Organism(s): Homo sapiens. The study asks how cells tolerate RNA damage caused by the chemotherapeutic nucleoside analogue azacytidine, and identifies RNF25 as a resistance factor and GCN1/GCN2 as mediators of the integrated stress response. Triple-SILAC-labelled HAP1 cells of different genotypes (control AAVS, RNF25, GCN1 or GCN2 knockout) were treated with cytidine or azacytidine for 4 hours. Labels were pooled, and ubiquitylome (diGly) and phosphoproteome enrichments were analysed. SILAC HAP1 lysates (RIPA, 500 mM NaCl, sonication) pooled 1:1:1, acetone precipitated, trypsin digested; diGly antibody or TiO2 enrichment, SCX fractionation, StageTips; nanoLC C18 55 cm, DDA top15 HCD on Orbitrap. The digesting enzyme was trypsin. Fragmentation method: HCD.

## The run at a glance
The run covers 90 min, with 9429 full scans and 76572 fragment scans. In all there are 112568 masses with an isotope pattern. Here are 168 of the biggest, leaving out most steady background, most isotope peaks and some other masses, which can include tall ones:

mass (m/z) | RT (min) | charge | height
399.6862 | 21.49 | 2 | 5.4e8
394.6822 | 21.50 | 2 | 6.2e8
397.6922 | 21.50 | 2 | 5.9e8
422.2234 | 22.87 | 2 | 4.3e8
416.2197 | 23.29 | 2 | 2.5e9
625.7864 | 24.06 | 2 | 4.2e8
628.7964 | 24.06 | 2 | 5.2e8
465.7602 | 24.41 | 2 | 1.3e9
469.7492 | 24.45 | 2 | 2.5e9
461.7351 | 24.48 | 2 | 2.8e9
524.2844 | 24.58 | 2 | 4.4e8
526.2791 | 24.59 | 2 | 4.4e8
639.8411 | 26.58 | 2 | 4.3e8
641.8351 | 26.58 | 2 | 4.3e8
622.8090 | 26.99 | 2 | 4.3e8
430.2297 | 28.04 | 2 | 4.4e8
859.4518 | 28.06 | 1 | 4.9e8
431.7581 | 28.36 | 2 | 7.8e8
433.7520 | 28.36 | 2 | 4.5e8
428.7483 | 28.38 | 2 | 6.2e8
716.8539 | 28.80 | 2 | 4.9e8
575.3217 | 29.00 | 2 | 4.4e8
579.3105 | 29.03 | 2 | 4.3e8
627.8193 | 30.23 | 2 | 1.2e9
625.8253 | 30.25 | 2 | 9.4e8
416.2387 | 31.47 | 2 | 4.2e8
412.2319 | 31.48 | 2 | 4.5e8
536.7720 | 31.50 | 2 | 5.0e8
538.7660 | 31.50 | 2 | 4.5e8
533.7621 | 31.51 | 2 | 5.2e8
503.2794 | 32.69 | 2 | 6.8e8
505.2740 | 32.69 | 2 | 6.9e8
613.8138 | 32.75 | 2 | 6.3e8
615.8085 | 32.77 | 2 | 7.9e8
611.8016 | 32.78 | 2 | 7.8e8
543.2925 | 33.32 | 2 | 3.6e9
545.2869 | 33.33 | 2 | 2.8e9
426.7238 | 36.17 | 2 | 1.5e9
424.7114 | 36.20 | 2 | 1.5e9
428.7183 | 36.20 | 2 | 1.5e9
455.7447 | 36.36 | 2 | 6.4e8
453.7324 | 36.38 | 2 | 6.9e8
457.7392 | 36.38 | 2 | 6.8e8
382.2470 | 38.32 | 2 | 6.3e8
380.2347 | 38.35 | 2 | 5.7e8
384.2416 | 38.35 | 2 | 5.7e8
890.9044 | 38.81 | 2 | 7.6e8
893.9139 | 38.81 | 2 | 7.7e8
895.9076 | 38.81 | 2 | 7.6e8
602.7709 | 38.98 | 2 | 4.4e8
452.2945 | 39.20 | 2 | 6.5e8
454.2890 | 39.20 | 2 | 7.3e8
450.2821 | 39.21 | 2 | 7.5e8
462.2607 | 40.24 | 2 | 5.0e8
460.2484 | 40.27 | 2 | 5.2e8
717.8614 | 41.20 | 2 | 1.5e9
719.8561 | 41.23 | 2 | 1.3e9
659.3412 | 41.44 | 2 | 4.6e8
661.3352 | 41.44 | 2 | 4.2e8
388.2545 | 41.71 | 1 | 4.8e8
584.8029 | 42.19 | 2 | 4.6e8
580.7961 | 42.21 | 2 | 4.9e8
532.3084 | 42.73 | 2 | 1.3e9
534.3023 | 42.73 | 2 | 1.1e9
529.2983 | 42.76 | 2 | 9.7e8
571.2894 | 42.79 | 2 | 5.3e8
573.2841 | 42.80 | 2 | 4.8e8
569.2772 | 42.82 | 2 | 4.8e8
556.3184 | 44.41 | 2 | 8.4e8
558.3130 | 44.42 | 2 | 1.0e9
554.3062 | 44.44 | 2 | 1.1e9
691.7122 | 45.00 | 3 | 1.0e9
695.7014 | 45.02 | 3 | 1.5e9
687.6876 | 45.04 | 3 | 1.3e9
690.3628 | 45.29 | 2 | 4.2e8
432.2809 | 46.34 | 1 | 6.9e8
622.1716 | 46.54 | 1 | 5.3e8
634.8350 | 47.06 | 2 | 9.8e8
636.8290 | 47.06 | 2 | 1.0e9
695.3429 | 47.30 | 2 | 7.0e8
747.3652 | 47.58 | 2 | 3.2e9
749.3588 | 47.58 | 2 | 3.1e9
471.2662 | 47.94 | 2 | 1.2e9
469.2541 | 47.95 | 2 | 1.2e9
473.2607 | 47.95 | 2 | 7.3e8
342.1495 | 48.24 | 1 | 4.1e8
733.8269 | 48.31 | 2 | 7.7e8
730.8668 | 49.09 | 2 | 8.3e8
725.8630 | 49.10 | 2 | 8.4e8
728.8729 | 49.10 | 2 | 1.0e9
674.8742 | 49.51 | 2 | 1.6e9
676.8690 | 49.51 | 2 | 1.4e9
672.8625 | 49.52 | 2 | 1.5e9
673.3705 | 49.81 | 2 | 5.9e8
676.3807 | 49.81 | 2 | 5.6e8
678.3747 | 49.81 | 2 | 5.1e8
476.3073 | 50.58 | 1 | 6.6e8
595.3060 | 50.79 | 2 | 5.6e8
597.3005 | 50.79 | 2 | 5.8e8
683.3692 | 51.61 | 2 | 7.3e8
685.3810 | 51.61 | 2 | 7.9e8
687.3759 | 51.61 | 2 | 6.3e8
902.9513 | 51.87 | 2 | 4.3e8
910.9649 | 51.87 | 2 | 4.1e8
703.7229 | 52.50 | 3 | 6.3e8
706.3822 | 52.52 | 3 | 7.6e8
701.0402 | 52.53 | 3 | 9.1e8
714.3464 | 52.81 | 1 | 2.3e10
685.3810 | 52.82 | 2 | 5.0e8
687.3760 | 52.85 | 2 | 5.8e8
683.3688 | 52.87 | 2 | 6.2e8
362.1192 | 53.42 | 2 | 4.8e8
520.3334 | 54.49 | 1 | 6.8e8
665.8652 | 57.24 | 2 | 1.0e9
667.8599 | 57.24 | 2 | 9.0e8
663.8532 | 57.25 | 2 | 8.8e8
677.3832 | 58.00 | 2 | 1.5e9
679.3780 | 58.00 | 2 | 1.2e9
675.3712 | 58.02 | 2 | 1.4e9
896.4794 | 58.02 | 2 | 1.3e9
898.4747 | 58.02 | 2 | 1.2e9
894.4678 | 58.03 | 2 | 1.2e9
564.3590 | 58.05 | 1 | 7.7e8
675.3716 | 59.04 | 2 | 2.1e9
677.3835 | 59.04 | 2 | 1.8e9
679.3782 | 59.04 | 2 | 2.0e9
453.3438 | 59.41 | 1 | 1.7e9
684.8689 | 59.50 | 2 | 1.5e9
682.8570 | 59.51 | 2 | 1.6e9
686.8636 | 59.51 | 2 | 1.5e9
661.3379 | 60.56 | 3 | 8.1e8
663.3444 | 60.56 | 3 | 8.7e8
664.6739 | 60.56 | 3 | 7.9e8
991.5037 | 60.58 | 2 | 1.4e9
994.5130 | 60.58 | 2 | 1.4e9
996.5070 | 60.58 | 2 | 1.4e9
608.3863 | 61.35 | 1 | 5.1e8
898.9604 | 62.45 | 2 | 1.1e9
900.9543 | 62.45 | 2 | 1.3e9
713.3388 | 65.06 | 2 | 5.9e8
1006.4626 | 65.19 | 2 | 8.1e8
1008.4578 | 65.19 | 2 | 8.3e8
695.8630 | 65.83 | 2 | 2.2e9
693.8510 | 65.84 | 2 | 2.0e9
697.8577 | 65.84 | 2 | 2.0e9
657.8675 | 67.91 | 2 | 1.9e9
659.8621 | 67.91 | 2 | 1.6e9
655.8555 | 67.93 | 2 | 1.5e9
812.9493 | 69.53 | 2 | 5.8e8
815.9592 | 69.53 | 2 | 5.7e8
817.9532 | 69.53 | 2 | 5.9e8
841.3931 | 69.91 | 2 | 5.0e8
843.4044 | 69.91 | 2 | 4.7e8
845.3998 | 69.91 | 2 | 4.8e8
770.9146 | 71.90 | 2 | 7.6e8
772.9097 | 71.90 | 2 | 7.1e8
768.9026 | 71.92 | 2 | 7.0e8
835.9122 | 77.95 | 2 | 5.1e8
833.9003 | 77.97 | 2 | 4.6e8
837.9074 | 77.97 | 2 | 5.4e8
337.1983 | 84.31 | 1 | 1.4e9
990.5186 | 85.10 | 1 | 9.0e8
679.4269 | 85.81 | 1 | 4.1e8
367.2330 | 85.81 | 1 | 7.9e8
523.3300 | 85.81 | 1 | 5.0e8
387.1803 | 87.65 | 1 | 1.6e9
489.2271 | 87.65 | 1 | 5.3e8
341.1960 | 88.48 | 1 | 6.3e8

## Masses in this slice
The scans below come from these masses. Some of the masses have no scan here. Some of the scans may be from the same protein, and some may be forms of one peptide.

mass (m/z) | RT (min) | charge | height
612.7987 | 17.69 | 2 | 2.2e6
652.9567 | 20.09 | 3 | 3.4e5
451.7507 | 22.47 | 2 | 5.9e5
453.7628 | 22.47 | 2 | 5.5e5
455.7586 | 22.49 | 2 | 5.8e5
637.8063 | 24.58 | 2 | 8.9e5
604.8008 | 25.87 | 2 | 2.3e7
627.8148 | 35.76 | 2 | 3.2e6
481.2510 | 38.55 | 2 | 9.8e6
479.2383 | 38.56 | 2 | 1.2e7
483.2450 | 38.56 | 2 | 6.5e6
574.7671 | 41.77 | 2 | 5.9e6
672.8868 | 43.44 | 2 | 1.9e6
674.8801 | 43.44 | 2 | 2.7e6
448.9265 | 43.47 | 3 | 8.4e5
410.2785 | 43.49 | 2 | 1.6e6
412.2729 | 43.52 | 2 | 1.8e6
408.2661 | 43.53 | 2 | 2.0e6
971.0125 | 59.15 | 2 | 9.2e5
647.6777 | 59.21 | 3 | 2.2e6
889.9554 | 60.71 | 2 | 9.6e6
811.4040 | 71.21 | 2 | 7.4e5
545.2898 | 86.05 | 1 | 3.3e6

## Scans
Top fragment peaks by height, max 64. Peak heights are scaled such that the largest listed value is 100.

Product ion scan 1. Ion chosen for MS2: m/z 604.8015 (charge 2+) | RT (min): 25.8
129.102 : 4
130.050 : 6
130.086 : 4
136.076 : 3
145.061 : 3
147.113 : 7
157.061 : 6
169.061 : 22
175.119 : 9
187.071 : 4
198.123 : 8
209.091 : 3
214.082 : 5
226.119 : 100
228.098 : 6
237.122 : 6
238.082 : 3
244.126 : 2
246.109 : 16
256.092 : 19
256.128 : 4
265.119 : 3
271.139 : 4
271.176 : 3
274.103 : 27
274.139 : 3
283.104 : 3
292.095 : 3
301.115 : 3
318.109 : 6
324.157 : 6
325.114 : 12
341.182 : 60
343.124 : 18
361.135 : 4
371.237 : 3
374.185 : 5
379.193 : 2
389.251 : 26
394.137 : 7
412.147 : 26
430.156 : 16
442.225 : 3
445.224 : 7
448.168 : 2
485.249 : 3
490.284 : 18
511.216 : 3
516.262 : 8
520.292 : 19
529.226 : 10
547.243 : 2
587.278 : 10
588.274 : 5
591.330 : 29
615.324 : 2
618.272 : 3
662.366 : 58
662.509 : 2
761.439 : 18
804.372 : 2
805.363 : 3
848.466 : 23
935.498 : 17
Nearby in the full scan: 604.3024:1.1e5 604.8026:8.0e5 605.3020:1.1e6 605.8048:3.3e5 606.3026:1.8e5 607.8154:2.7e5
Marked peaks: 147.113 y1 +K | 389.251 y2 +K[+114.0429] | 520.292 y3 +M | 591.330 y4 +A | 662.366 y5 +A | 761.439 y6 +V | 848.466 y7 +S | 935.498 y8 +S | 130.050 b1 +[+42.0106]-S | 187.071 b2 +G | 274.103 b3 +S | 361.135 b4 +S | 448.168 b5 +S | 618.272 b7 +VA | 129.102 y1-H2O | 130.086 y1-NH3 | 169.061 b2-H2O | 256.092 b3-H2O | 343.124 b4-H2O | 430.156 b5-H2O | 529.226 b6-H2O | 246.109 a3 | 145.061 internal GS | 256.128 internal SSV-H2O | 274.139 internal SSV | 374.185 internal MK[+114.0429] | 445.224 internal AMK[+114.0429] | 516.262 internal AAMK[+114.0429]
Proposed sequence: [+42.0106]-SGSSSVAAMK[+114.0429]K (0.99)
Protein: Guanine nucleotide-binding protein G(I)/G(S)/G(O) subunit gamma-5 (GNG5, P63218)

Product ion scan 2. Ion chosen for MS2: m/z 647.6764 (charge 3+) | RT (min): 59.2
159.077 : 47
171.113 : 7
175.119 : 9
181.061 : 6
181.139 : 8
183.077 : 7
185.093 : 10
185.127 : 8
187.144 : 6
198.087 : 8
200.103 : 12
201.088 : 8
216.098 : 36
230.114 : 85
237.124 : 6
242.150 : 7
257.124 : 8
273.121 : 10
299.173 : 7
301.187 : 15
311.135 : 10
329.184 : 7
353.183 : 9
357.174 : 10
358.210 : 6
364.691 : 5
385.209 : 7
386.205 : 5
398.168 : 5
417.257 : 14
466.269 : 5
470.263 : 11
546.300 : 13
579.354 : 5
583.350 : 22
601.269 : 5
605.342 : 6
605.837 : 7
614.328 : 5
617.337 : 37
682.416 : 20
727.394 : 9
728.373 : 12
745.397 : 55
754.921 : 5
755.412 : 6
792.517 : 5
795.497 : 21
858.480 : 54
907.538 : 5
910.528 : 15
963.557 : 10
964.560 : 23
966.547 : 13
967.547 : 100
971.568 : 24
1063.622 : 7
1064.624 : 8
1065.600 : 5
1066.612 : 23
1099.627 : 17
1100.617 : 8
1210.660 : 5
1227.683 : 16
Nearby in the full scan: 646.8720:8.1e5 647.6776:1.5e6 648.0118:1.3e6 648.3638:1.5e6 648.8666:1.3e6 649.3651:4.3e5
Marked peaks: 175.119 y1 +R | 417.257 y2 +K[+114.0429] | 546.300 y3 +E | 617.337 y4 +A | 745.397 y5 +Q | 858.480 y6 +L | 971.568 y7 +L | 1099.627 y8 +Q | 1227.683 y9 +Q | 201.088 b2 +[+42.0106]-AS | 727.394 y5-H2O | 728.373 y5-NH3 | 364.691 y5-NH3 2+ | 1210.660 y9-NH3 | 605.342 y9-H2O 2+ | 605.837 y9-NH3 2+ | 754.921 y12-NH3 2+ | 183.077 b2-H2O | 311.135 b3-H2O | 398.168 b4-H2O | 273.121 internal SQG | 299.173 internal QGI | 386.205 internal SQGI
Proposed sequence: [+42.0106]-ASQSQGIQQLLQAEK[+114.0429]R (0.99)
Protein: V-type proton ATPase subunit G 1 (ATP6V1G1, O75348) (or a close relative)

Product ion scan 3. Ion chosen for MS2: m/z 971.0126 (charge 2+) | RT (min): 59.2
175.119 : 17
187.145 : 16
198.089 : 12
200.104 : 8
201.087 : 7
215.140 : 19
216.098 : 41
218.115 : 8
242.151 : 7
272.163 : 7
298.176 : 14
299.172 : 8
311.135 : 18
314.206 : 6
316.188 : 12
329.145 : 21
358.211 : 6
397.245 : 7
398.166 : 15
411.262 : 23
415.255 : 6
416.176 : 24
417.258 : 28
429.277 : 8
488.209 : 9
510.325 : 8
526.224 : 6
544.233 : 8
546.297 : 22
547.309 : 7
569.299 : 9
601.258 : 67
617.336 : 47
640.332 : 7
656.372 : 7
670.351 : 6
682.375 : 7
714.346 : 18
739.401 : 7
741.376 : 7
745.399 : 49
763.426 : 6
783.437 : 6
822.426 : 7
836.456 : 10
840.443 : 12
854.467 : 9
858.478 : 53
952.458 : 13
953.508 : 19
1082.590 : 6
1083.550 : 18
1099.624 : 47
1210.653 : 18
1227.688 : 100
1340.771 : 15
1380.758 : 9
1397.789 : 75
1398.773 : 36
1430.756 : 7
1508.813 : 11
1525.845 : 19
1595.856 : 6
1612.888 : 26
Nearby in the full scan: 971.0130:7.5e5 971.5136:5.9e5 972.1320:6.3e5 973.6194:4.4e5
Same neutral mass as scan 2, in a different charge state and at about the same time. Shared peaks include that scan's y1, y2, y3, y4, y5, y6, y8 and y9.
Marked peaks: 175.119 y1 +R | 417.258 y2 +K[+114.0429] | 546.297 y3 +E | 617.336 y4 +A | 745.399 y5 +Q | 858.478 y6 +L | 1099.624 y8 +QL | 1227.688 y9 +Q | 1340.771 y10 +I | 1397.789 y11 +G | 1525.845 y12 +Q | 763.426 y12 2+ | 1612.888 y13 +S | 201.087 b2 +[+42.0106]-AS | 329.145 b3 +Q | 416.176 b4 +S | 544.233 b5 +Q | 601.258 b6 +G | 714.346 b7 +I | 1083.550 b10 +QQL | 1082.590 y8-NH3 | 1210.653 y9-NH3 | 1380.758 y11-NH3 | 1508.813 y12-NH3 | 1595.856 y13-NH3 | 311.135 b3-H2O | 398.166 b4-H2O | 526.224 b5-H2O | 952.458 b9-H2O | 198.089 internal SQ-H2O | 200.104 internal QA | 216.098 internal SQ | 242.151 internal IQ | 299.172 internal QGI
Proposed sequence: [+42.0106]-ASQSQGIQQLLQAEK[+114.0429]R (0.99)
Protein: V-type proton ATPase subunit G 1 (ATP6V1G1, O75348) (or a close relative)

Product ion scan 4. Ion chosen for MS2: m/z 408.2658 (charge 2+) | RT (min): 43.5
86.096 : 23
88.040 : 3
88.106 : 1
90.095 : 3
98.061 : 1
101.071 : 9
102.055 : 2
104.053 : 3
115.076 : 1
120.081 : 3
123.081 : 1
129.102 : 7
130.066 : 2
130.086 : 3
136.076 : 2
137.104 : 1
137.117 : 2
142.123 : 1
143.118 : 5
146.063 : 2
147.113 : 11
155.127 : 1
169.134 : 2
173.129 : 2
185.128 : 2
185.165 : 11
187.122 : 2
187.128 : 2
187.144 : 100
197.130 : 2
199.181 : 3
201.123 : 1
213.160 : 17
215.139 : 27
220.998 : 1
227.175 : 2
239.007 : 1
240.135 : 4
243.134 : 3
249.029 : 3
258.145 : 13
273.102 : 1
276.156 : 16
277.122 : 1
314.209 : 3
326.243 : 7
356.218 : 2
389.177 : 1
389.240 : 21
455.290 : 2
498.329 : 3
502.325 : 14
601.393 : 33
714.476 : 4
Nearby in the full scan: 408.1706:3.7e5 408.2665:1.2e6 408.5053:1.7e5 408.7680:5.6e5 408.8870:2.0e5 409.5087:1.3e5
Marked peaks: 147.113 y1 +K | 276.156 y2 +E | 389.240 y3 +I | 502.325 y4 +I | 601.393 y5 +V | 714.476 y6 +L | 215.139 b2 +TL | 314.209 b3 +V | 129.102 y1-H2O | 130.086 y1-NH3 | 258.145 y2-H2O | 197.130 b2-H2O | 187.144 a2 | 185.165 internal LV-CO | 199.181 internal II-CO | 213.160 internal LV | 227.175 internal II | 243.134 internal IE | 326.243 internal LVI | 356.218 internal IIE | 455.290 internal VIIE | 86.096 imm(L/I) | 102.055 imm(E)
Proposed sequence: TLVIIEK (0.99)
Protein: Protein PAT1 homolog 1 (PATL1, Q86TB9)

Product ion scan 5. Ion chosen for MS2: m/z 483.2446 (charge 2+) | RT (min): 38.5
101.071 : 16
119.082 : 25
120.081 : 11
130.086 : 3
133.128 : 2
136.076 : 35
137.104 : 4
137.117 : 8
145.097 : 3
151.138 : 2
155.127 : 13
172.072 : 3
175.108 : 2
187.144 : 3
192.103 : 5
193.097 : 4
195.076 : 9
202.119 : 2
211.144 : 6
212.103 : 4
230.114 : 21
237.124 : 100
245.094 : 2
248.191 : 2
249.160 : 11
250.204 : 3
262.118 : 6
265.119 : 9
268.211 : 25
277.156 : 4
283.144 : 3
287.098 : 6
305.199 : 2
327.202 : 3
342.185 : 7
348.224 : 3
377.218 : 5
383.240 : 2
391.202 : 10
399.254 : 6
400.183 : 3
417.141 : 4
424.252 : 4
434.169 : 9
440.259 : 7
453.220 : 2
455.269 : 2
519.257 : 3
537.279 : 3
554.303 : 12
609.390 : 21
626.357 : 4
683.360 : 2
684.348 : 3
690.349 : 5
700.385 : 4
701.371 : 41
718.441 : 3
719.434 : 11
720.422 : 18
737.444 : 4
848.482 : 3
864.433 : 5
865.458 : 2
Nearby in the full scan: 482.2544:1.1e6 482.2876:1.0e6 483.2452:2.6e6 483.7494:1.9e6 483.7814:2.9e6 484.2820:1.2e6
Marked peaks: 155.127 y1 +K[+8.0142] | 268.211 y2 +L | 383.240 y3 +D | 440.259 y4 +G | 554.303 y5 +N | 701.371 y6 +F | 864.433 y7 +Y | 265.119 b2 +TY | 137.117 y1-H2O | 537.279 y5-NH3 | 683.360 y6-H2O | 684.348 y6-NH3 | 342.185 y6-H2O 2+ | 237.124 a2 | 172.072 internal NG | 262.118 internal FN | 287.098 internal NGD | 400.183 internal NGDL | 434.169 internal FNGD | 120.081 imm(F) | 136.076 imm(Y)
Proposed sequence: TYFNGDLK[+8.0142] (0.99)
Protein: MAP7 domain-containing protein 3 (MAP7D3, Q8IWC1)

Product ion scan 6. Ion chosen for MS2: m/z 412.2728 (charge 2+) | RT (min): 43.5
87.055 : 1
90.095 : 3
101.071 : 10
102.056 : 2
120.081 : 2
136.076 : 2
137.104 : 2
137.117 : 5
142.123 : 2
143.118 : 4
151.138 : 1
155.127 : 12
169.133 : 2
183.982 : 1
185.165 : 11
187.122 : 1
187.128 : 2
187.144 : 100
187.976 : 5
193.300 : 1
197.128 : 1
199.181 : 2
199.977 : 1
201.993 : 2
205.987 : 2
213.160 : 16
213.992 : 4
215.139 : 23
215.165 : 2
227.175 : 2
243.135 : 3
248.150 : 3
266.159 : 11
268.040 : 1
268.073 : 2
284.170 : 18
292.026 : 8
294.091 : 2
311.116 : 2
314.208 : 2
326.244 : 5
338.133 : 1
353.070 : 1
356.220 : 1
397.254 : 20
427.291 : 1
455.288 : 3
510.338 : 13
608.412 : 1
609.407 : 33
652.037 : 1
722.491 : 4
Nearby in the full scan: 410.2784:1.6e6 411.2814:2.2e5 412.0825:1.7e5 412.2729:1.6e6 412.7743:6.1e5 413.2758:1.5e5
Compared with scan 4, this peptide measures about 8.01 Da heavier. Recurring here: scan 4's b2 and b3. Moved by the same mass: scan 4's y1 to 155.127, y2 to 284.170, y3 to 397.254, y4 to 510.338, y5 to 609.407.
Marked peaks: 155.127 y1 +K[+8.0142] | 284.170 y2 +E | 397.254 y3 +I | 510.338 y4 +I | 609.407 y5 +V | 722.491 y6 +L | 215.139 b2 +TL | 314.208 b3 +V | 427.291 b4 +I | 137.117 y1-H2O | 266.159 y2-H2O | 197.128 b2-H2O | 187.144 a2 | 185.165 internal LV-CO | 199.181 internal II-CO | 213.160 internal LV | 227.175 internal II | 243.135 internal IE | 326.244 internal LVI | 356.220 internal IIE | 455.288 internal VIIE | 102.056 imm(E)
Proposed sequence: TLVIIEK[+8.0142] (0.99)
Protein: Protein PAT1 homolog 1 (PATL1, Q86TB9)

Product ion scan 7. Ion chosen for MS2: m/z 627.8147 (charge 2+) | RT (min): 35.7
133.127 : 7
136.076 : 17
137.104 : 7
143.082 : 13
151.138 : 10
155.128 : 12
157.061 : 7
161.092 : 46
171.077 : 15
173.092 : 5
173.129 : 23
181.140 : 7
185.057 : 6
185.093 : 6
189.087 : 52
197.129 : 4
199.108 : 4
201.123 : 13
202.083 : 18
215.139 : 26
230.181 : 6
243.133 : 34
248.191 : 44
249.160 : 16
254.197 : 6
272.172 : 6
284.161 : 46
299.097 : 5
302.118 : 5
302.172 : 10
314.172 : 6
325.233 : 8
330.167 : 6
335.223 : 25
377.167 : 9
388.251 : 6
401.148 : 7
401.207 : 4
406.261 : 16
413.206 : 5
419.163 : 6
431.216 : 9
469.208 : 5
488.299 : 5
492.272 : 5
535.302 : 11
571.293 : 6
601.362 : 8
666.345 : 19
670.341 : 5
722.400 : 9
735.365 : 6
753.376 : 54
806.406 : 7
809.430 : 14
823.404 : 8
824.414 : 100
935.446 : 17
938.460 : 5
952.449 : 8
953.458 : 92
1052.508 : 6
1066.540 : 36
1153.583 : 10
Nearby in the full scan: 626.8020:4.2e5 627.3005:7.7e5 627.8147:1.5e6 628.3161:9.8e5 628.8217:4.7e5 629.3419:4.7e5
Marked peaks: 151.138 y1 +K[+4.0251] | 248.191 y2 +P | 335.223 y3 +S | 406.261 y4 +A | 535.302 y5 +E | 666.345 y6 +M | 753.376 y7 +S | 824.414 y8 +A | 953.458 y9 +E | 1066.540 y10 +L | 1153.583 y11 +S | 189.087 b2 +TS | 302.172 b3 +L | 431.216 b4 +E | 133.127 y1-H2O | 230.181 y2-H2O | 388.251 y4-H2O | 735.365 y7-H2O | 806.406 y8-H2O | 935.446 y9-H2O | 171.077 b2-H2O | 284.161 b3-H2O | 413.206 b4-H2O | 161.092 a2 | 173.129 internal SL-CO | 185.093 internal SP | 201.123 internal SL | 215.139 internal LE-CO | 243.133 internal LE | 314.172 internal LEA | 330.167 internal SLE | 401.207 internal SLEA | 419.163 internal EASM
Proposed sequence: TSLEASMEASPK[+4.0251] (0.99)
Protein: MAP7 domain-containing protein 3 (MAP7D3, Q8IWC1)

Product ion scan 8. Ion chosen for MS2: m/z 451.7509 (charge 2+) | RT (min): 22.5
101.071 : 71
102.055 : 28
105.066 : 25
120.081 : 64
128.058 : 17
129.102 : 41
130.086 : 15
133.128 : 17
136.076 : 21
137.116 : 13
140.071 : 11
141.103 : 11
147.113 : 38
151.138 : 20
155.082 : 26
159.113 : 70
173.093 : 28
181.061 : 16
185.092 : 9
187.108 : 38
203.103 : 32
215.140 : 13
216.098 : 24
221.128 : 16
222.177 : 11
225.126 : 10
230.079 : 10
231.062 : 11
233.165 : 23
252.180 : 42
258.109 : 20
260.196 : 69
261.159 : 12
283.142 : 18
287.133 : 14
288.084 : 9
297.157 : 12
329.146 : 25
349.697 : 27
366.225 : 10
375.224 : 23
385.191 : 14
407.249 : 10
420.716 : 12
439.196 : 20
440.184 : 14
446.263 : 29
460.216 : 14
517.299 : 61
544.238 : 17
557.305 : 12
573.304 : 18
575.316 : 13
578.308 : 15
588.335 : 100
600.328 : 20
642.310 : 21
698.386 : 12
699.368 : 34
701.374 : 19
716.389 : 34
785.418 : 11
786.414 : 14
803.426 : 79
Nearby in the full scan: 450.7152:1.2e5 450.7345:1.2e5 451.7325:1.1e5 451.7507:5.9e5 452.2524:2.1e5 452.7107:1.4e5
Marked peaks: 147.113 y1 +K | 260.196 y2 +L | 375.224 y3 +D | 446.263 y4 +A | 517.299 y5 +A | 588.335 y6 +A | 716.389 y7 +Q | 803.426 y8 +S | 187.108 b2 +VS | 129.102 y1-H2O | 130.086 y1-NH3 | 698.386 y7-H2O | 699.368 y7-NH3 | 349.697 y7-H2O 2+ | 785.418 y8-H2O | 297.157 b3-H2O | 159.113 a2 | 216.098 internal SQ | 258.109 internal AAD | 287.133 internal SQA | 329.146 internal AAAD | 101.071 imm(Q)
Proposed sequence: VSQAAADLK (0.99)
Protein: Guanine nucleotide-binding protein G(I)/G(S)/G(O) subunit gamma-5 (GNG5, P63218) (or a close relative)

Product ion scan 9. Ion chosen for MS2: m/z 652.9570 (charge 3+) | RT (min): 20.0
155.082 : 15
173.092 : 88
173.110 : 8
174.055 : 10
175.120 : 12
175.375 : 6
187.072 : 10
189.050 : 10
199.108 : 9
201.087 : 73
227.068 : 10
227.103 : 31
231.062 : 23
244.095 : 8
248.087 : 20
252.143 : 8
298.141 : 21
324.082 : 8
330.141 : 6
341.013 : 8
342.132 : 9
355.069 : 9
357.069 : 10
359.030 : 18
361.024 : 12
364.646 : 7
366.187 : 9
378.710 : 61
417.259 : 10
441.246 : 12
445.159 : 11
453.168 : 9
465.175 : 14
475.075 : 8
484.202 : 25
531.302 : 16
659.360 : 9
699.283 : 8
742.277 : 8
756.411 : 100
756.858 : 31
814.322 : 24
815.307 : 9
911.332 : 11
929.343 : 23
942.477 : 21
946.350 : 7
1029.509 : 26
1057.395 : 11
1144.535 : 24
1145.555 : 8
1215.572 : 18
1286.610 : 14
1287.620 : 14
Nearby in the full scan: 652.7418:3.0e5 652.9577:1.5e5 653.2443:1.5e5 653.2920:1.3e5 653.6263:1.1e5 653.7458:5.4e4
Marked peaks: 175.120 y1 +R | 417.259 y2 +K[+114.0429] | 531.302 y3 +N | 659.360 y4 +Q | 756.411 y5 +P | 378.710 y5 2+ | 942.477 y7 +GE | 1029.509 y8 +S | 1144.535 y9 +D | 1215.572 y10 +A | 1286.610 y11 +A | 756.858 y13 2+ +PE | 201.087 b2 +AE | 445.159 b4 +ED | 173.092 a2 | 187.072 internal AD | 199.108 internal PE-CO | 227.103 internal PE | 298.141 internal PEA | 342.132 internal EDP | 484.202 internal PEAAD | 1287.620 y11 13C
Proposed sequence: AEEDPEAADSGEPQNK[+114.0429]R (0.99)
Protein: Telomeric repeat-binding factor 2-interacting protein 1 (TERF2IP, Q9NYB0)

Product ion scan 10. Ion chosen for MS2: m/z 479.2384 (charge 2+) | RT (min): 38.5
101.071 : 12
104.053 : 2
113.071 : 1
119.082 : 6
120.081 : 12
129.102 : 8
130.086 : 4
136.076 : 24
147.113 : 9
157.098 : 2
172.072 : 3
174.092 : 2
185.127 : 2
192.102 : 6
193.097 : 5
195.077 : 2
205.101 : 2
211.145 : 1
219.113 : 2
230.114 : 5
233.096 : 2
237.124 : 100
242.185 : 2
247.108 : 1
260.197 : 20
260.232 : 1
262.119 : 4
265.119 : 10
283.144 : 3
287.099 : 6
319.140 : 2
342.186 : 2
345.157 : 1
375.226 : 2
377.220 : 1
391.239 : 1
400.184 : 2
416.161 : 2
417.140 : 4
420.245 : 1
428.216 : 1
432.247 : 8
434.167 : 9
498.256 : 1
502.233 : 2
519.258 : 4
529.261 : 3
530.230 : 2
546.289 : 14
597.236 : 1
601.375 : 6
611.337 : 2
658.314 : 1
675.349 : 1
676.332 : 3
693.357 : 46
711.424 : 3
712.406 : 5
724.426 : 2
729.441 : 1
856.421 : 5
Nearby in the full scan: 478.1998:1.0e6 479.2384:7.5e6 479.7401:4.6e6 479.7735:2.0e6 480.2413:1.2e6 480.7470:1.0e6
Against scan 5, the neutral mass is about 8.01 Da lighter. Recurring here: that scan's b2. Moved by the same mass: scan 5's y1 to 147.113, y2 to 260.197, y3 to 375.226, y4 to 432.247, y5 to 546.289.
Marked peaks: 147.113 y1 +K | 260.197 y2 +L | 375.226 y3 +D | 432.247 y4 +G | 546.289 y5 +N | 693.357 y6 +F | 856.421 y7 +Y | 265.119 b2 +TY | 129.102 y1-H2O | 130.086 y1-NH3 | 242.185 y2-H2O | 529.261 y5-NH3 | 675.349 y6-H2O | 676.332 y6-NH3 | 247.108 b2-H2O | 237.124 a2 | 172.072 internal NG | 262.119 internal FN | 287.099 internal NGD | 319.140 internal FNG | 400.184 internal NGDL | 434.167 internal FNGD | 120.081 imm(F) | 136.076 imm(Y)
Proposed sequence: TYFNGDLK (0.99)
Protein: MAP7 domain-containing protein 3 (MAP7D3, Q8IWC1)

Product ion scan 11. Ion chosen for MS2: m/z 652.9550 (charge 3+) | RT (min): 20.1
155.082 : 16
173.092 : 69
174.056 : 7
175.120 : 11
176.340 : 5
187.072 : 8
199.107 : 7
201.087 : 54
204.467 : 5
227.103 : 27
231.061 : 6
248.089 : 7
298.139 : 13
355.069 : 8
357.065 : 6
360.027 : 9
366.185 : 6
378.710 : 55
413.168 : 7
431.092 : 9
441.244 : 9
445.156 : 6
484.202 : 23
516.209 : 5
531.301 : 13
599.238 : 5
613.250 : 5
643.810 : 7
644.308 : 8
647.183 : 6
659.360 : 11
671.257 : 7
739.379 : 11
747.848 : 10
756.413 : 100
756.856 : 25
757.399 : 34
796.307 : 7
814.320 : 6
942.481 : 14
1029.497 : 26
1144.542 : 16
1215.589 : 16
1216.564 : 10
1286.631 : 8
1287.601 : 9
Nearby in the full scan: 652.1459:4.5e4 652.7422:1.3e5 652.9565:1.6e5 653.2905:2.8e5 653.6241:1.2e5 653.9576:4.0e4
Same precursor as scan 9 and at about the same time. The peaks in common include scan 9's y5, y5 2+, y7, y8, y9, y10, y11 and y13 2+.
Marked peaks: 175.120 y1 +R | 531.301 y3 +NK[+114.0429] | 659.360 y4 +Q | 756.413 y5 +P | 378.710 y5 2+ | 942.481 y7 +GE | 1029.497 y8 +S | 1144.542 y9 +D | 1215.589 y10 +A | 1286.631 y11 +A | 643.810 y11 2+ | 756.856 y13 2+ +PE | 201.087 b2 +AE | 445.156 b4 +ED | 671.257 b6 +PE | 739.379 y5-NH3 | 747.848 y13-H2O 2+ | 173.092 a2 | 187.072 internal AD | 199.107 internal PE-CO | 227.103 internal PE | 298.139 internal PEA | 413.168 internal DPEA | 484.202 internal PEAAD | 644.308 y11 2+ 13C
Proposed sequence: AEEDPEAADSGEPQNK[+114.0429]R (0.99)
Protein: Telomeric repeat-binding factor 2-interacting protein 1 (TERF2IP, Q9NYB0)

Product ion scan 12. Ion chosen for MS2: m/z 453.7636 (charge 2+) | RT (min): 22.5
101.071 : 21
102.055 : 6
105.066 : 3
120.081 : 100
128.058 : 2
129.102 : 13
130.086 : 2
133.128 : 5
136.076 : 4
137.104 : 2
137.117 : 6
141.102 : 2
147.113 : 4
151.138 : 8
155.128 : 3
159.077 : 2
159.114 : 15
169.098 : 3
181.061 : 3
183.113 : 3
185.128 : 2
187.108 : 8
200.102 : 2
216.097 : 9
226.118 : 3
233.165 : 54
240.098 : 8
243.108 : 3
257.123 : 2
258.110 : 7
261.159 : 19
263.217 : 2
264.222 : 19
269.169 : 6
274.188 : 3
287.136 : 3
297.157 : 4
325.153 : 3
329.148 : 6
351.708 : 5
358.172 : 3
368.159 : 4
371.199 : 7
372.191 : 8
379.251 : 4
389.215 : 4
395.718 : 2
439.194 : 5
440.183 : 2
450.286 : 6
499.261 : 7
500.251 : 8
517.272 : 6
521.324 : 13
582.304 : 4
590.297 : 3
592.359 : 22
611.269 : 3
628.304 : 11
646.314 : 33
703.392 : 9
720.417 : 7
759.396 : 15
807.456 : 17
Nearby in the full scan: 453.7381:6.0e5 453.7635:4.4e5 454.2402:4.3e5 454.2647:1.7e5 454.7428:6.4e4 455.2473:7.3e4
Relative to scan 8, the neutral mass is about 4.03 Da heavier. Shared peaks include scan 8's b2. Moved by the same mass: that scan's y1 to 151.138, y2 to 264.222, y3 to 379.251, y4 to 450.286, y5 to 521.324.
Marked peaks: 151.138 y1 +K[+4.0251] | 264.222 y2 +L | 379.251 y3 +D | 450.286 y4 +A | 521.324 y5 +A | 592.359 y6 +A | 720.417 y7 +Q | 807.456 y8 +S | 187.108 b2 +VS | 133.128 y1-H2O | 703.392 y7-NH3 | 351.708 y7-H2O 2+ | 395.718 y8-NH3 2+ | 169.098 b2-H2O | 297.157 b3-H2O | 159.114 a2 | 258.110 internal AAD | 287.136 internal SQA | 329.148 internal AAAD | 358.172 internal SQAA | 101.071 imm(Q)
Proposed sequence: VSQAAADLK[+4.0251] (0.99)
Protein: Guanine nucleotide-binding protein G(I)/G(S)/G(O) subunit gamma-5 (GNG5, P63218) (or a close relative)

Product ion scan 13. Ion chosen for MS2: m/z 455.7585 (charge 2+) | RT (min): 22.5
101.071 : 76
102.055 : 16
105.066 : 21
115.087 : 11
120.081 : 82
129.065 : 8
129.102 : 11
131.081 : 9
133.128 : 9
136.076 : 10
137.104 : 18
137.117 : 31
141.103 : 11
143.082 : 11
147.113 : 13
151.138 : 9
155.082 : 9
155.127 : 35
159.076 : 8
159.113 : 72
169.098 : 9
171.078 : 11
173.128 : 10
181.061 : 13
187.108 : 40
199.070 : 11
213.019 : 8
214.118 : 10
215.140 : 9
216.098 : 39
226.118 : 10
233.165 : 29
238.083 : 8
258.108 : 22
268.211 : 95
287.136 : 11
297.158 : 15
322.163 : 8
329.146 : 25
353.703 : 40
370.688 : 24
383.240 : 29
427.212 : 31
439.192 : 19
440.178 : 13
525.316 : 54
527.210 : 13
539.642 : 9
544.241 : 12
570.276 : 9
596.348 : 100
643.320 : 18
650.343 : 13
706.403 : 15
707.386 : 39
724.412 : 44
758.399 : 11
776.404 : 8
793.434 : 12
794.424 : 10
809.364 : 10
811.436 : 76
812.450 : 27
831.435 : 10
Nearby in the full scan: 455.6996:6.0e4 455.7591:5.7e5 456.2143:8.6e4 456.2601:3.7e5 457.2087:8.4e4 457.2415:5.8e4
Relative to scan 8, the neutral mass is about 8.02 Da heavier. Shared peaks include that scan's b2. Shifted by that mass: that scan's y1 to 155.127, y2 to 268.211, y3 to 383.240, y5 to 525.316, y6 to 596.348.
Marked peaks: 155.127 y1 +K[+8.0142] | 268.211 y2 +L | 383.240 y3 +D | 525.316 y5 +AA | 596.348 y6 +A | 724.412 y7 +Q | 811.436 y8 +S | 187.108 b2 +VS | 137.117 y1-H2O | 706.403 y7-H2O | 707.386 y7-NH3 | 353.703 y7-H2O 2+ | 793.434 y8-H2O | 794.424 y8-NH3 | 169.098 b2-H2O | 297.158 b3-H2O | 159.113 a2 | 115.087 internal AA-CO | 143.082 internal AA | 214.118 internal AAA | 216.098 internal SQ | 258.108 internal AAD | 287.136 internal SQA | 329.146 internal AAAD | 101.071 imm(Q)
Proposed sequence: VSQAAADLK[+8.0142] (0.99)
Protein: Guanine nucleotide-binding protein G(I)/G(S)/G(O) subunit gamma-5 (GNG5, P63218) (or a close relative)

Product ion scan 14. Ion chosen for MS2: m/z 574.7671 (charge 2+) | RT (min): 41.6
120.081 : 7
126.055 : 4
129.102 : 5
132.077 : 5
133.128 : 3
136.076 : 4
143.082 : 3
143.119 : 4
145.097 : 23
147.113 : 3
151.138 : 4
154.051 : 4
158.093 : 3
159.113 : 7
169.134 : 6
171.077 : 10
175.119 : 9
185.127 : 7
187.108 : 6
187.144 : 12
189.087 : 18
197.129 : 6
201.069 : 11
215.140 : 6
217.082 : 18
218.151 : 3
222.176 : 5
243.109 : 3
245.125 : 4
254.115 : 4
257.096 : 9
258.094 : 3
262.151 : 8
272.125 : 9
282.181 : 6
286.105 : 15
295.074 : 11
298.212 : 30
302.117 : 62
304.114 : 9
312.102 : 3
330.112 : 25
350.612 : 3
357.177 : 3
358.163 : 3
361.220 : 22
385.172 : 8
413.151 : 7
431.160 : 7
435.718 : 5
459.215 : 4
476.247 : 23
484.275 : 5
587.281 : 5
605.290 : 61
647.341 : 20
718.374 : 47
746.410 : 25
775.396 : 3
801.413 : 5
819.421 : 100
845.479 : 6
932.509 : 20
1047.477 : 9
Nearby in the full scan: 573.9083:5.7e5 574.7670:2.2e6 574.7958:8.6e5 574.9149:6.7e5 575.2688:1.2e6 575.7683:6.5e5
Marked peaks: 175.119 y1 +R | 262.151 y2 +S | 361.220 y3 +V | 476.247 y4 +D | 605.290 y5 +E | 718.374 y6 +I | 819.421 y7 +T | 1047.477 y8 +C[+125.0477] | 330.112 b2 +TC[+125.0477] | 431.160 b3 +T | 158.093 y1-NH3 | 245.125 y2-NH3 | 587.281 y5-H2O | 801.413 y7-H2O | 312.102 b2-H2O | 413.151 b3-H2O | 302.117 a2 | 159.113 internal VS-CO | 187.108 internal VS | 187.144 internal TI-CO | 197.129 internal TI-H2O | 215.140 internal TI | 358.163 internal IED
Proposed sequence: TC[+125.0477]TIEDVSR (0.90)
Protein: E3 ubiquitin-protein ligase UHRF2 (UHRF2, Q96PU4)

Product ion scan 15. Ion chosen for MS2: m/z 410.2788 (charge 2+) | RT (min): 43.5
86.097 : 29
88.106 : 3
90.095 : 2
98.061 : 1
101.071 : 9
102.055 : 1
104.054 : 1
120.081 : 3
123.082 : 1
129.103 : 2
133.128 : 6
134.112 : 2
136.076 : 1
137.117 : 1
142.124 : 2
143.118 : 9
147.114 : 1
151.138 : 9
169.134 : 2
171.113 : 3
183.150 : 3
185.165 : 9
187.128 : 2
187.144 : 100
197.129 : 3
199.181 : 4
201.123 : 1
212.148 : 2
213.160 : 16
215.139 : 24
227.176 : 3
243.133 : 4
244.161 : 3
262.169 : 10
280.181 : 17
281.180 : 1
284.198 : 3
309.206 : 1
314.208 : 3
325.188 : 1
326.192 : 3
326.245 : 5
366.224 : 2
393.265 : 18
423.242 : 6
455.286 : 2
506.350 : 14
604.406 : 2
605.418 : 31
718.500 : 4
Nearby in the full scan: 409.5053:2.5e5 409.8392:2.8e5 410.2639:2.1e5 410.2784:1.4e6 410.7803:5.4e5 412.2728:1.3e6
Against scan 4, this peptide measures about 4.03 Da heavier. Shared peaks include scan 4's b2 and b3. Moved by the same mass: that scan's y1 to 151.138, y2 to 280.181, y3 to 393.265, y4 to 506.350, y5 to 605.418.
Marked peaks: 151.138 y1 +K[+4.0251] | 280.181 y2 +E | 393.265 y3 +I | 506.350 y4 +I | 605.418 y5 +V | 718.500 y6 +L | 215.139 b2 +TL | 314.208 b3 +V | 133.128 y1-H2O | 134.112 y1-NH3 | 262.169 y2-H2O | 197.129 b2-H2O | 187.144 a2 | 185.165 internal LV-CO | 199.181 internal II-CO | 213.160 internal LV | 227.176 internal II | 243.133 internal IE | 326.245 internal LVI | 455.286 internal VIIE | 86.097 imm(L/I) | 102.055 imm(E)
Proposed sequence: TLVIIEK[+4.0251] (0.99)
Protein: Protein PAT1 homolog 1 (PATL1, Q86TB9)

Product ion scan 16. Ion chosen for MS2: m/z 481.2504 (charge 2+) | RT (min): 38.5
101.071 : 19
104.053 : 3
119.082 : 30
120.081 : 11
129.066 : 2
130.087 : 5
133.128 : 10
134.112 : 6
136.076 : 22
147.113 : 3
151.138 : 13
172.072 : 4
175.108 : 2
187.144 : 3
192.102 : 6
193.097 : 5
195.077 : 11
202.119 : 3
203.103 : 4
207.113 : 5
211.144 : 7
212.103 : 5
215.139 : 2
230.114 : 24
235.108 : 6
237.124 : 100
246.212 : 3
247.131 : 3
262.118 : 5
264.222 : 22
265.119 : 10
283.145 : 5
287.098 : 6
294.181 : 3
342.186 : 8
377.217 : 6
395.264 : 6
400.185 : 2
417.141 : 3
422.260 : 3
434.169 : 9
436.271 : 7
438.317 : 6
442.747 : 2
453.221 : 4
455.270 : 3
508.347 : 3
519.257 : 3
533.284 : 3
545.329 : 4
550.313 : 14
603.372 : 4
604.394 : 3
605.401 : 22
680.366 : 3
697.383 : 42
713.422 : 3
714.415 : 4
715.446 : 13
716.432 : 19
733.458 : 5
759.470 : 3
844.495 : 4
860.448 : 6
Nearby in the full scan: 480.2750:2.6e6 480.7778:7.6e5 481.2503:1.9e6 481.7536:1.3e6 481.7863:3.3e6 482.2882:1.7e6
Relative to scan 10, the neutral mass is about 4.02 Da heavier. Recurring here: scan 10's b2. Moved by the same mass: that scan's y1 to 151.138, y2 to 264.222, y4 to 436.271, y5 to 550.313, y6 to 697.383.
Marked peaks: 151.138 y1 +K[+4.0251] | 264.222 y2 +L | 436.271 y4 +GD | 550.313 y5 +N | 697.383 y6 +F | 860.448 y7 +Y | 265.119 b2 +TY | 133.128 y1-H2O | 134.112 y1-NH3 | 246.212 y2-H2O | 533.284 y5-NH3 | 237.124 a2 | 172.072 internal NG | 262.118 internal FN | 287.098 internal NGD | 400.185 internal NGDL | 434.169 internal FNGD | 120.081 imm(F) | 136.076 imm(Y)
Proposed sequence: TYFNGDLK[+4.0251] (0.99)
Protein: MAP7 domain-containing protein 3 (MAP7D3, Q8IWC1)

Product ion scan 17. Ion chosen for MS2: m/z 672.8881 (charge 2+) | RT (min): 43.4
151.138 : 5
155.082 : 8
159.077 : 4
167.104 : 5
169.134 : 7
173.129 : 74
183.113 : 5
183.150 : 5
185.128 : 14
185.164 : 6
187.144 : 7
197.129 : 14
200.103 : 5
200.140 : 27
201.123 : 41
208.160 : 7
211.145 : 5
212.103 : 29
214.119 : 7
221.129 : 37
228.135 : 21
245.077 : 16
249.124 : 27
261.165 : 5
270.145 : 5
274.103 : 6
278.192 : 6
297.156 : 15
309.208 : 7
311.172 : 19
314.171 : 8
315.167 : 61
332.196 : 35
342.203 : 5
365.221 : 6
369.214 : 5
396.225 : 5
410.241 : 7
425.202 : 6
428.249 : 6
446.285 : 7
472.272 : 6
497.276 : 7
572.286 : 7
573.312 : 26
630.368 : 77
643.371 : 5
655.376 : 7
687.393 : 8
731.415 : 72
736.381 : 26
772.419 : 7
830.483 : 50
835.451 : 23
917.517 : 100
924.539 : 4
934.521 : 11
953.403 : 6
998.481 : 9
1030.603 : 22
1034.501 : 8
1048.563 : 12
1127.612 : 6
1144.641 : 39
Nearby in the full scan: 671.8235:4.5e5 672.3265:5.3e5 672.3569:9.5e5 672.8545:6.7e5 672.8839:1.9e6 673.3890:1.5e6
Marked peaks: 278.192 y2 +PR[+6.0201] | 446.285 y4 +PA | 630.368 y6 +PS | 731.415 y7 +T | 830.483 y8 +V | 917.517 y9 +S | 1030.603 y10 +L | 1144.641 y11 +N | 201.123 b2 +TV | 315.167 b3 +N | 428.249 b4 +L | 261.165 y2-NH3 | 1127.612 y11-NH3 | 183.113 b2-H2O | 297.156 b3-H2O | 410.241 b4-H2O | 497.276 b5-H2O | 173.129 a2 | 200.140 internal NL-CO | 214.119 internal VN | 228.135 internal NL
Proposed sequence: TVNLSVTPSPAPR[+6.0201] (0.90)
Protein: Phosphatase and actin regulator 4 (PHACTR4, Q8IZ21)

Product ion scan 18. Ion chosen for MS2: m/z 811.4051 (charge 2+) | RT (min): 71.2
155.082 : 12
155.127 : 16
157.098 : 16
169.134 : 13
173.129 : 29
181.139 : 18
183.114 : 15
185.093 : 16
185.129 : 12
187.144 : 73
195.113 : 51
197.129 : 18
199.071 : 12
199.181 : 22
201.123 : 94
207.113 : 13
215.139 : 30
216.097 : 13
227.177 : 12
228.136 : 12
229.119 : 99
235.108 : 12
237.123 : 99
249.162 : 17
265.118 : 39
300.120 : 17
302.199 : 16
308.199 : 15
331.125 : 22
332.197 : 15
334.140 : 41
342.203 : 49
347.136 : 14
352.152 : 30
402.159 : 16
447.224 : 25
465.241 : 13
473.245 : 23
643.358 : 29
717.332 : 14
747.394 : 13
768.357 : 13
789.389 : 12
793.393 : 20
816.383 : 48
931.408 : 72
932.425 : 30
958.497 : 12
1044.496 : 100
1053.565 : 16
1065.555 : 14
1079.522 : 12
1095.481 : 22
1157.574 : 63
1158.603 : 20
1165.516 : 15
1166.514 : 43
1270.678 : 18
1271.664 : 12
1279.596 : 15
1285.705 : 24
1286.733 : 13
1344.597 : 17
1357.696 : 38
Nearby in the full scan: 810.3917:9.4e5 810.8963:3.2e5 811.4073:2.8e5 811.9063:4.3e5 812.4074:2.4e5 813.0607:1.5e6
Marked peaks: 181.139 y1 +R[+6.0201] | 473.245 y3 +YE | 816.383 y6 +VED | 931.408 y7 +D | 1044.496 y8 +L | 1157.574 y9 +L | 1357.696 y11 +SL | 265.118 b2 +TY | 352.152 b3 +S | 334.140 b3-H2O | 447.224 b4-H2O | 237.123 a2 | 342.203 internal LLD
Proposed sequence: TYSLLLDVEDYER[+6.0201] (0.99)
Protein: Protein PAT1 homolog 1 (PATL1, Q86TB9)

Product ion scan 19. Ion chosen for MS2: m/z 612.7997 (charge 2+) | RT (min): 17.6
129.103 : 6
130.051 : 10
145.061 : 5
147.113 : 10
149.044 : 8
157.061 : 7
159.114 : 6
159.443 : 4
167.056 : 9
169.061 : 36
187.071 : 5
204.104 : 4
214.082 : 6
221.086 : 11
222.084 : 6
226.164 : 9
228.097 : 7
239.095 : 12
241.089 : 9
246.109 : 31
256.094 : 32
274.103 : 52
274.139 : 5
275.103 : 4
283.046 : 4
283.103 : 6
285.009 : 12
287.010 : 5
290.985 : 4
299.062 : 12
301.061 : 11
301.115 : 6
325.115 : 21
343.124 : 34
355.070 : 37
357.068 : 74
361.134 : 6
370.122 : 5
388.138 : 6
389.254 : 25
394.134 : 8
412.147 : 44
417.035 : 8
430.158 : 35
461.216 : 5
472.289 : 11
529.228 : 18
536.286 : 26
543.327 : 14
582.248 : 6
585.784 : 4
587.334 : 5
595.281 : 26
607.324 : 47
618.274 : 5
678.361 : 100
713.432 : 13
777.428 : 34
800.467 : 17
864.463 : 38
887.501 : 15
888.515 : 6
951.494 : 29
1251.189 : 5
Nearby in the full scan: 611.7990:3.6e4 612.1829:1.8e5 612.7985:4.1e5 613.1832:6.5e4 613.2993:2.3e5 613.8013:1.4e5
Against scan 1, the neutral mass is about 16.00 Da heavier. The peaks in common include that scan's b1, b2, b3, b4, b7, y1 and y2. Moved by the same mass: that scan's y3 to 536.286, y4 to 607.324, y5 to 678.361, y6 to 777.428, y7 to 864.463.
Marked peaks: 147.113 y1 +K | 389.254 y2 +K[+114.0429] | 536.286 y3 +M[+15.9949] | 607.324 y4 +A | 678.361 y5 +A | 777.428 y6 +V | 864.463 y7 +S | 951.494 y8 +S | 130.051 b1 +[+42.0106]-S | 187.071 b2 +G | 274.103 b3 +S | 361.134 b4 +S | 618.274 b7 +SVA | 129.103 y1-H2O | 472.289 y3-CH4SO | 543.327 y4-CH4SO | 713.432 y6-CH4SO | 800.467 y7-CH4SO | 887.501 y8-CH4SO | 169.061 b2-H2O | 256.094 b3-H2O | 343.124 b4-H2O | 430.158 b5-H2O | 529.228 b6-H2O | 246.109 a3 | 145.061 internal GS | 274.139 internal SSV | 461.216 internal AM[+15.9949]K[+114.0429]
Proposed sequence: [+42.0106]-SGSSSVAAM[+15.9949]K[+114.0429]K (0.99)
Protein: Guanine nucleotide-binding protein G(I)/G(S)/G(O) subunit gamma-5 (GNG5, P63218)

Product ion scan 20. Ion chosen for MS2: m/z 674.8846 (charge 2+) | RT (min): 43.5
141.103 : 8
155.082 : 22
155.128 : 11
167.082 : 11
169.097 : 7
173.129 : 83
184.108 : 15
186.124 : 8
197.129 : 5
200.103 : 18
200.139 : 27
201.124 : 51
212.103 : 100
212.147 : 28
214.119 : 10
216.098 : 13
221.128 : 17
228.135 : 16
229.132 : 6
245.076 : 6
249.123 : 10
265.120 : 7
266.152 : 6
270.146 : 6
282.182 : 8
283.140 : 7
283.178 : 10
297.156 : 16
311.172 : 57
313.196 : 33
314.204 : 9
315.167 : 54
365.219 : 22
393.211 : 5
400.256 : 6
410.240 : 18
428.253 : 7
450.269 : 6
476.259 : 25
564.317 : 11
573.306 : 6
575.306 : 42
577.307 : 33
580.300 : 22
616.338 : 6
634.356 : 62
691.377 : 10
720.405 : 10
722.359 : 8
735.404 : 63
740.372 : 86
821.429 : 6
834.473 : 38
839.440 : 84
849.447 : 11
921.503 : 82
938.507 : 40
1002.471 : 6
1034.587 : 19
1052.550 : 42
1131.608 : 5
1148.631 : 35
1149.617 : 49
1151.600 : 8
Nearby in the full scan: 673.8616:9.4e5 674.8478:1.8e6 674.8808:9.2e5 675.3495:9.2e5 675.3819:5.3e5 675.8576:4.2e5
Compared with scan 17, this peptide measures about 3.99 Da heavier. Recurring here: that scan's b2, b3 and b4. Moved by the same mass: scan 17's y2 to 282.182, y4 to 450.269, y6 to 634.356, y7 to 735.404, y8 to 834.473.
Marked peaks: 282.182 y2 +PR[+10.0083] | 450.269 y4 +PA | 634.356 y6 +PS | 735.404 y7 +T | 834.473 y8 +V | 921.503 y9 +S | 1034.587 y10 +L | 1148.631 y11 +N | 201.124 b2 +TV | 315.167 b3 +N | 428.253 b4 +L | 1131.608 y11-NH3 | 297.156 b3-H2O | 410.240 b4-H2O | 173.129 a2 | 400.256 a4 | 266.152 internal PAP
Proposed sequence: TVNLSVTPSPAPR[+10.0083] (0.90)
Protein: Phosphatase and actin regulator 4 (PHACTR4, Q8IZ21)

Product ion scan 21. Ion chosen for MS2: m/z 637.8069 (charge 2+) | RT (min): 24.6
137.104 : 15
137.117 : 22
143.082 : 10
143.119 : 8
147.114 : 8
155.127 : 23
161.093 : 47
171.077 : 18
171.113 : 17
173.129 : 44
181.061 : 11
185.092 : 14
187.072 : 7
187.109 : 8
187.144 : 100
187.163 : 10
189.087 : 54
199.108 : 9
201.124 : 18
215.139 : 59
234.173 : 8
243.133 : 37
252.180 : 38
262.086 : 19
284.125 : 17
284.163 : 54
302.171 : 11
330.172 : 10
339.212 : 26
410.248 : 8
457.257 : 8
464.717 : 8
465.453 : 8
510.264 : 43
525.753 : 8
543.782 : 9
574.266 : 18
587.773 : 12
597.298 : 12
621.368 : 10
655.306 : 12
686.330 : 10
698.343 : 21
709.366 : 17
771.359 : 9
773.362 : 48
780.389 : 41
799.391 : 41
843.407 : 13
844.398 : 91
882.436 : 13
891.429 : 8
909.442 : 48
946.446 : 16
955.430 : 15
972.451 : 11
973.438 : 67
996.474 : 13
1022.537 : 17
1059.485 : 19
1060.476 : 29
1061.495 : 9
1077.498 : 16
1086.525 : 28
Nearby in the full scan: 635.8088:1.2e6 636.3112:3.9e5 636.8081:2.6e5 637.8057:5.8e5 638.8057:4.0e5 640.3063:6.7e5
Relative to scan 7, the neutral mass is about 19.98 Da heavier. Recurring here: scan 7's b2 and b3. Shifted by that mass: that scan's y6 to 686.330, y7 to 773.362, y8 to 844.398, y9 to 973.438, y10 to 1086.525.
Marked peaks: 155.127 y1 +K[+8.0142] | 252.180 y2 +P | 339.212 y3 +S | 410.248 y4 +A | 686.330 y6 +M[+15.9949]E | 773.362 y7 +S | 844.398 y8 +A | 973.438 y9 +E | 1086.525 y10 +L | 189.087 b2 +TS | 302.171 b3 +L | 137.117 y1-H2O | 709.366 y7-CH4SO | 909.442 y9-CH4SO | 955.430 y9-H2O | 171.077 b2-H2O | 284.163 b3-H2O | 161.093 a2
Proposed sequence: TSLEASM[+15.9949]EASPK[+8.0142] (0.99)
Protein: MAP7 domain-containing protein 3 (MAP7D3, Q8IWC1)

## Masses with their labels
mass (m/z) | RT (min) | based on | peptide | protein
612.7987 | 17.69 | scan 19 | [+42.0106]-SGSSSVAAM[+15.9949]K[+114.0429]K | GNG5
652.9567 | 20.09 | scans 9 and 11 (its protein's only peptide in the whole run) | AEEDPEAADSGEPQNK[+114.0429]R | TERF2IP (rests on one peptide)
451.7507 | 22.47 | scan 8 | VSQAAADLK | GNG5 (or a close relative)
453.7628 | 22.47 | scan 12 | VSQAAADLK[+4.0251] | GNG5 (or a close relative)
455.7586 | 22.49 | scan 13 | VSQAAADLK[+8.0142] | GNG5 (or a close relative)
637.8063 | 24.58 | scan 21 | TSLEASM[+15.9949]EASPK[+8.0142] | MAP7D3
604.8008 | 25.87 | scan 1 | [+42.0106]-SGSSSVAAMK[+114.0429]K | GNG5
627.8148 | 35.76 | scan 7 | TSLEASMEASPK[+4.0251] | MAP7D3
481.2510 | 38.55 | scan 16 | TYFNGDLK[+4.0251] | MAP7D3
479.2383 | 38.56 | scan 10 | TYFNGDLK | MAP7D3
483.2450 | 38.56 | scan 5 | TYFNGDLK[+8.0142] | MAP7D3
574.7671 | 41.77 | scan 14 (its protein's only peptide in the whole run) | TC[+125.0477]TIEDVSR | UHRF2 (rests on one peptide)
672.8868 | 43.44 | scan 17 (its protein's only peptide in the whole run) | TVNLSVTPSPAPR[+6.0201] | PHACTR4 (rests on one peptide)
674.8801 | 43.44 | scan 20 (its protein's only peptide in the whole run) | TVNLSVTPSPAPR[+10.0083] | PHACTR4 (rests on one peptide)
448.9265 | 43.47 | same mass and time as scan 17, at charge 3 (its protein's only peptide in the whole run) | TVNLSVTPSPAPR[+6.0201] | PHACTR4 (rests on one peptide)
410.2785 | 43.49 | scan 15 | TLVIIEK[+4.0251] | PATL1
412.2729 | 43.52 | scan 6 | TLVIIEK[+8.0142] | PATL1
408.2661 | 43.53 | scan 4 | TLVIIEK | PATL1
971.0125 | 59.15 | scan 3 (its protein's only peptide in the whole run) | [+42.0106]-ASQSQGIQQLLQAEK[+114.0429]R | ATP6V1G1 (or a close relative) (rests on one peptide)
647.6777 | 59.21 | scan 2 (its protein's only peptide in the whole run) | [+42.0106]-ASQSQGIQQLLQAEK[+114.0429]R | ATP6V1G1 (or a close relative) (rests on one peptide)
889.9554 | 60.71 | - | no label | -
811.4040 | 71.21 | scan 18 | TYSLLLDVEDYER[+6.0201] | PATL1
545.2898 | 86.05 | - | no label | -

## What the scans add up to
- Scans 1, 8, 12, 13 and 19: 2 peptides of Guanine nucleotide-binding protein G(I)/G(S)/G(O) subunit gamma-5 (GNG5, P63218). These scans cover residues 2-12 and 28-36 of its 68 residues. 1 of the peptides could also come from a close relative.
- Scans 4, 6, 15 and 18: 2 peptides of Protein PAT1 homolog 1 (PATL1, Q86TB9). These scans cover residues 522-541 of its 770 residues.
- Scans 5, 7, 10, 16 and 21: 2 peptides of MAP7 domain-containing protein 3 (MAP7D3, Q8IWC1). These scans cover residues 452-463 and 804-811 of its 876 residues.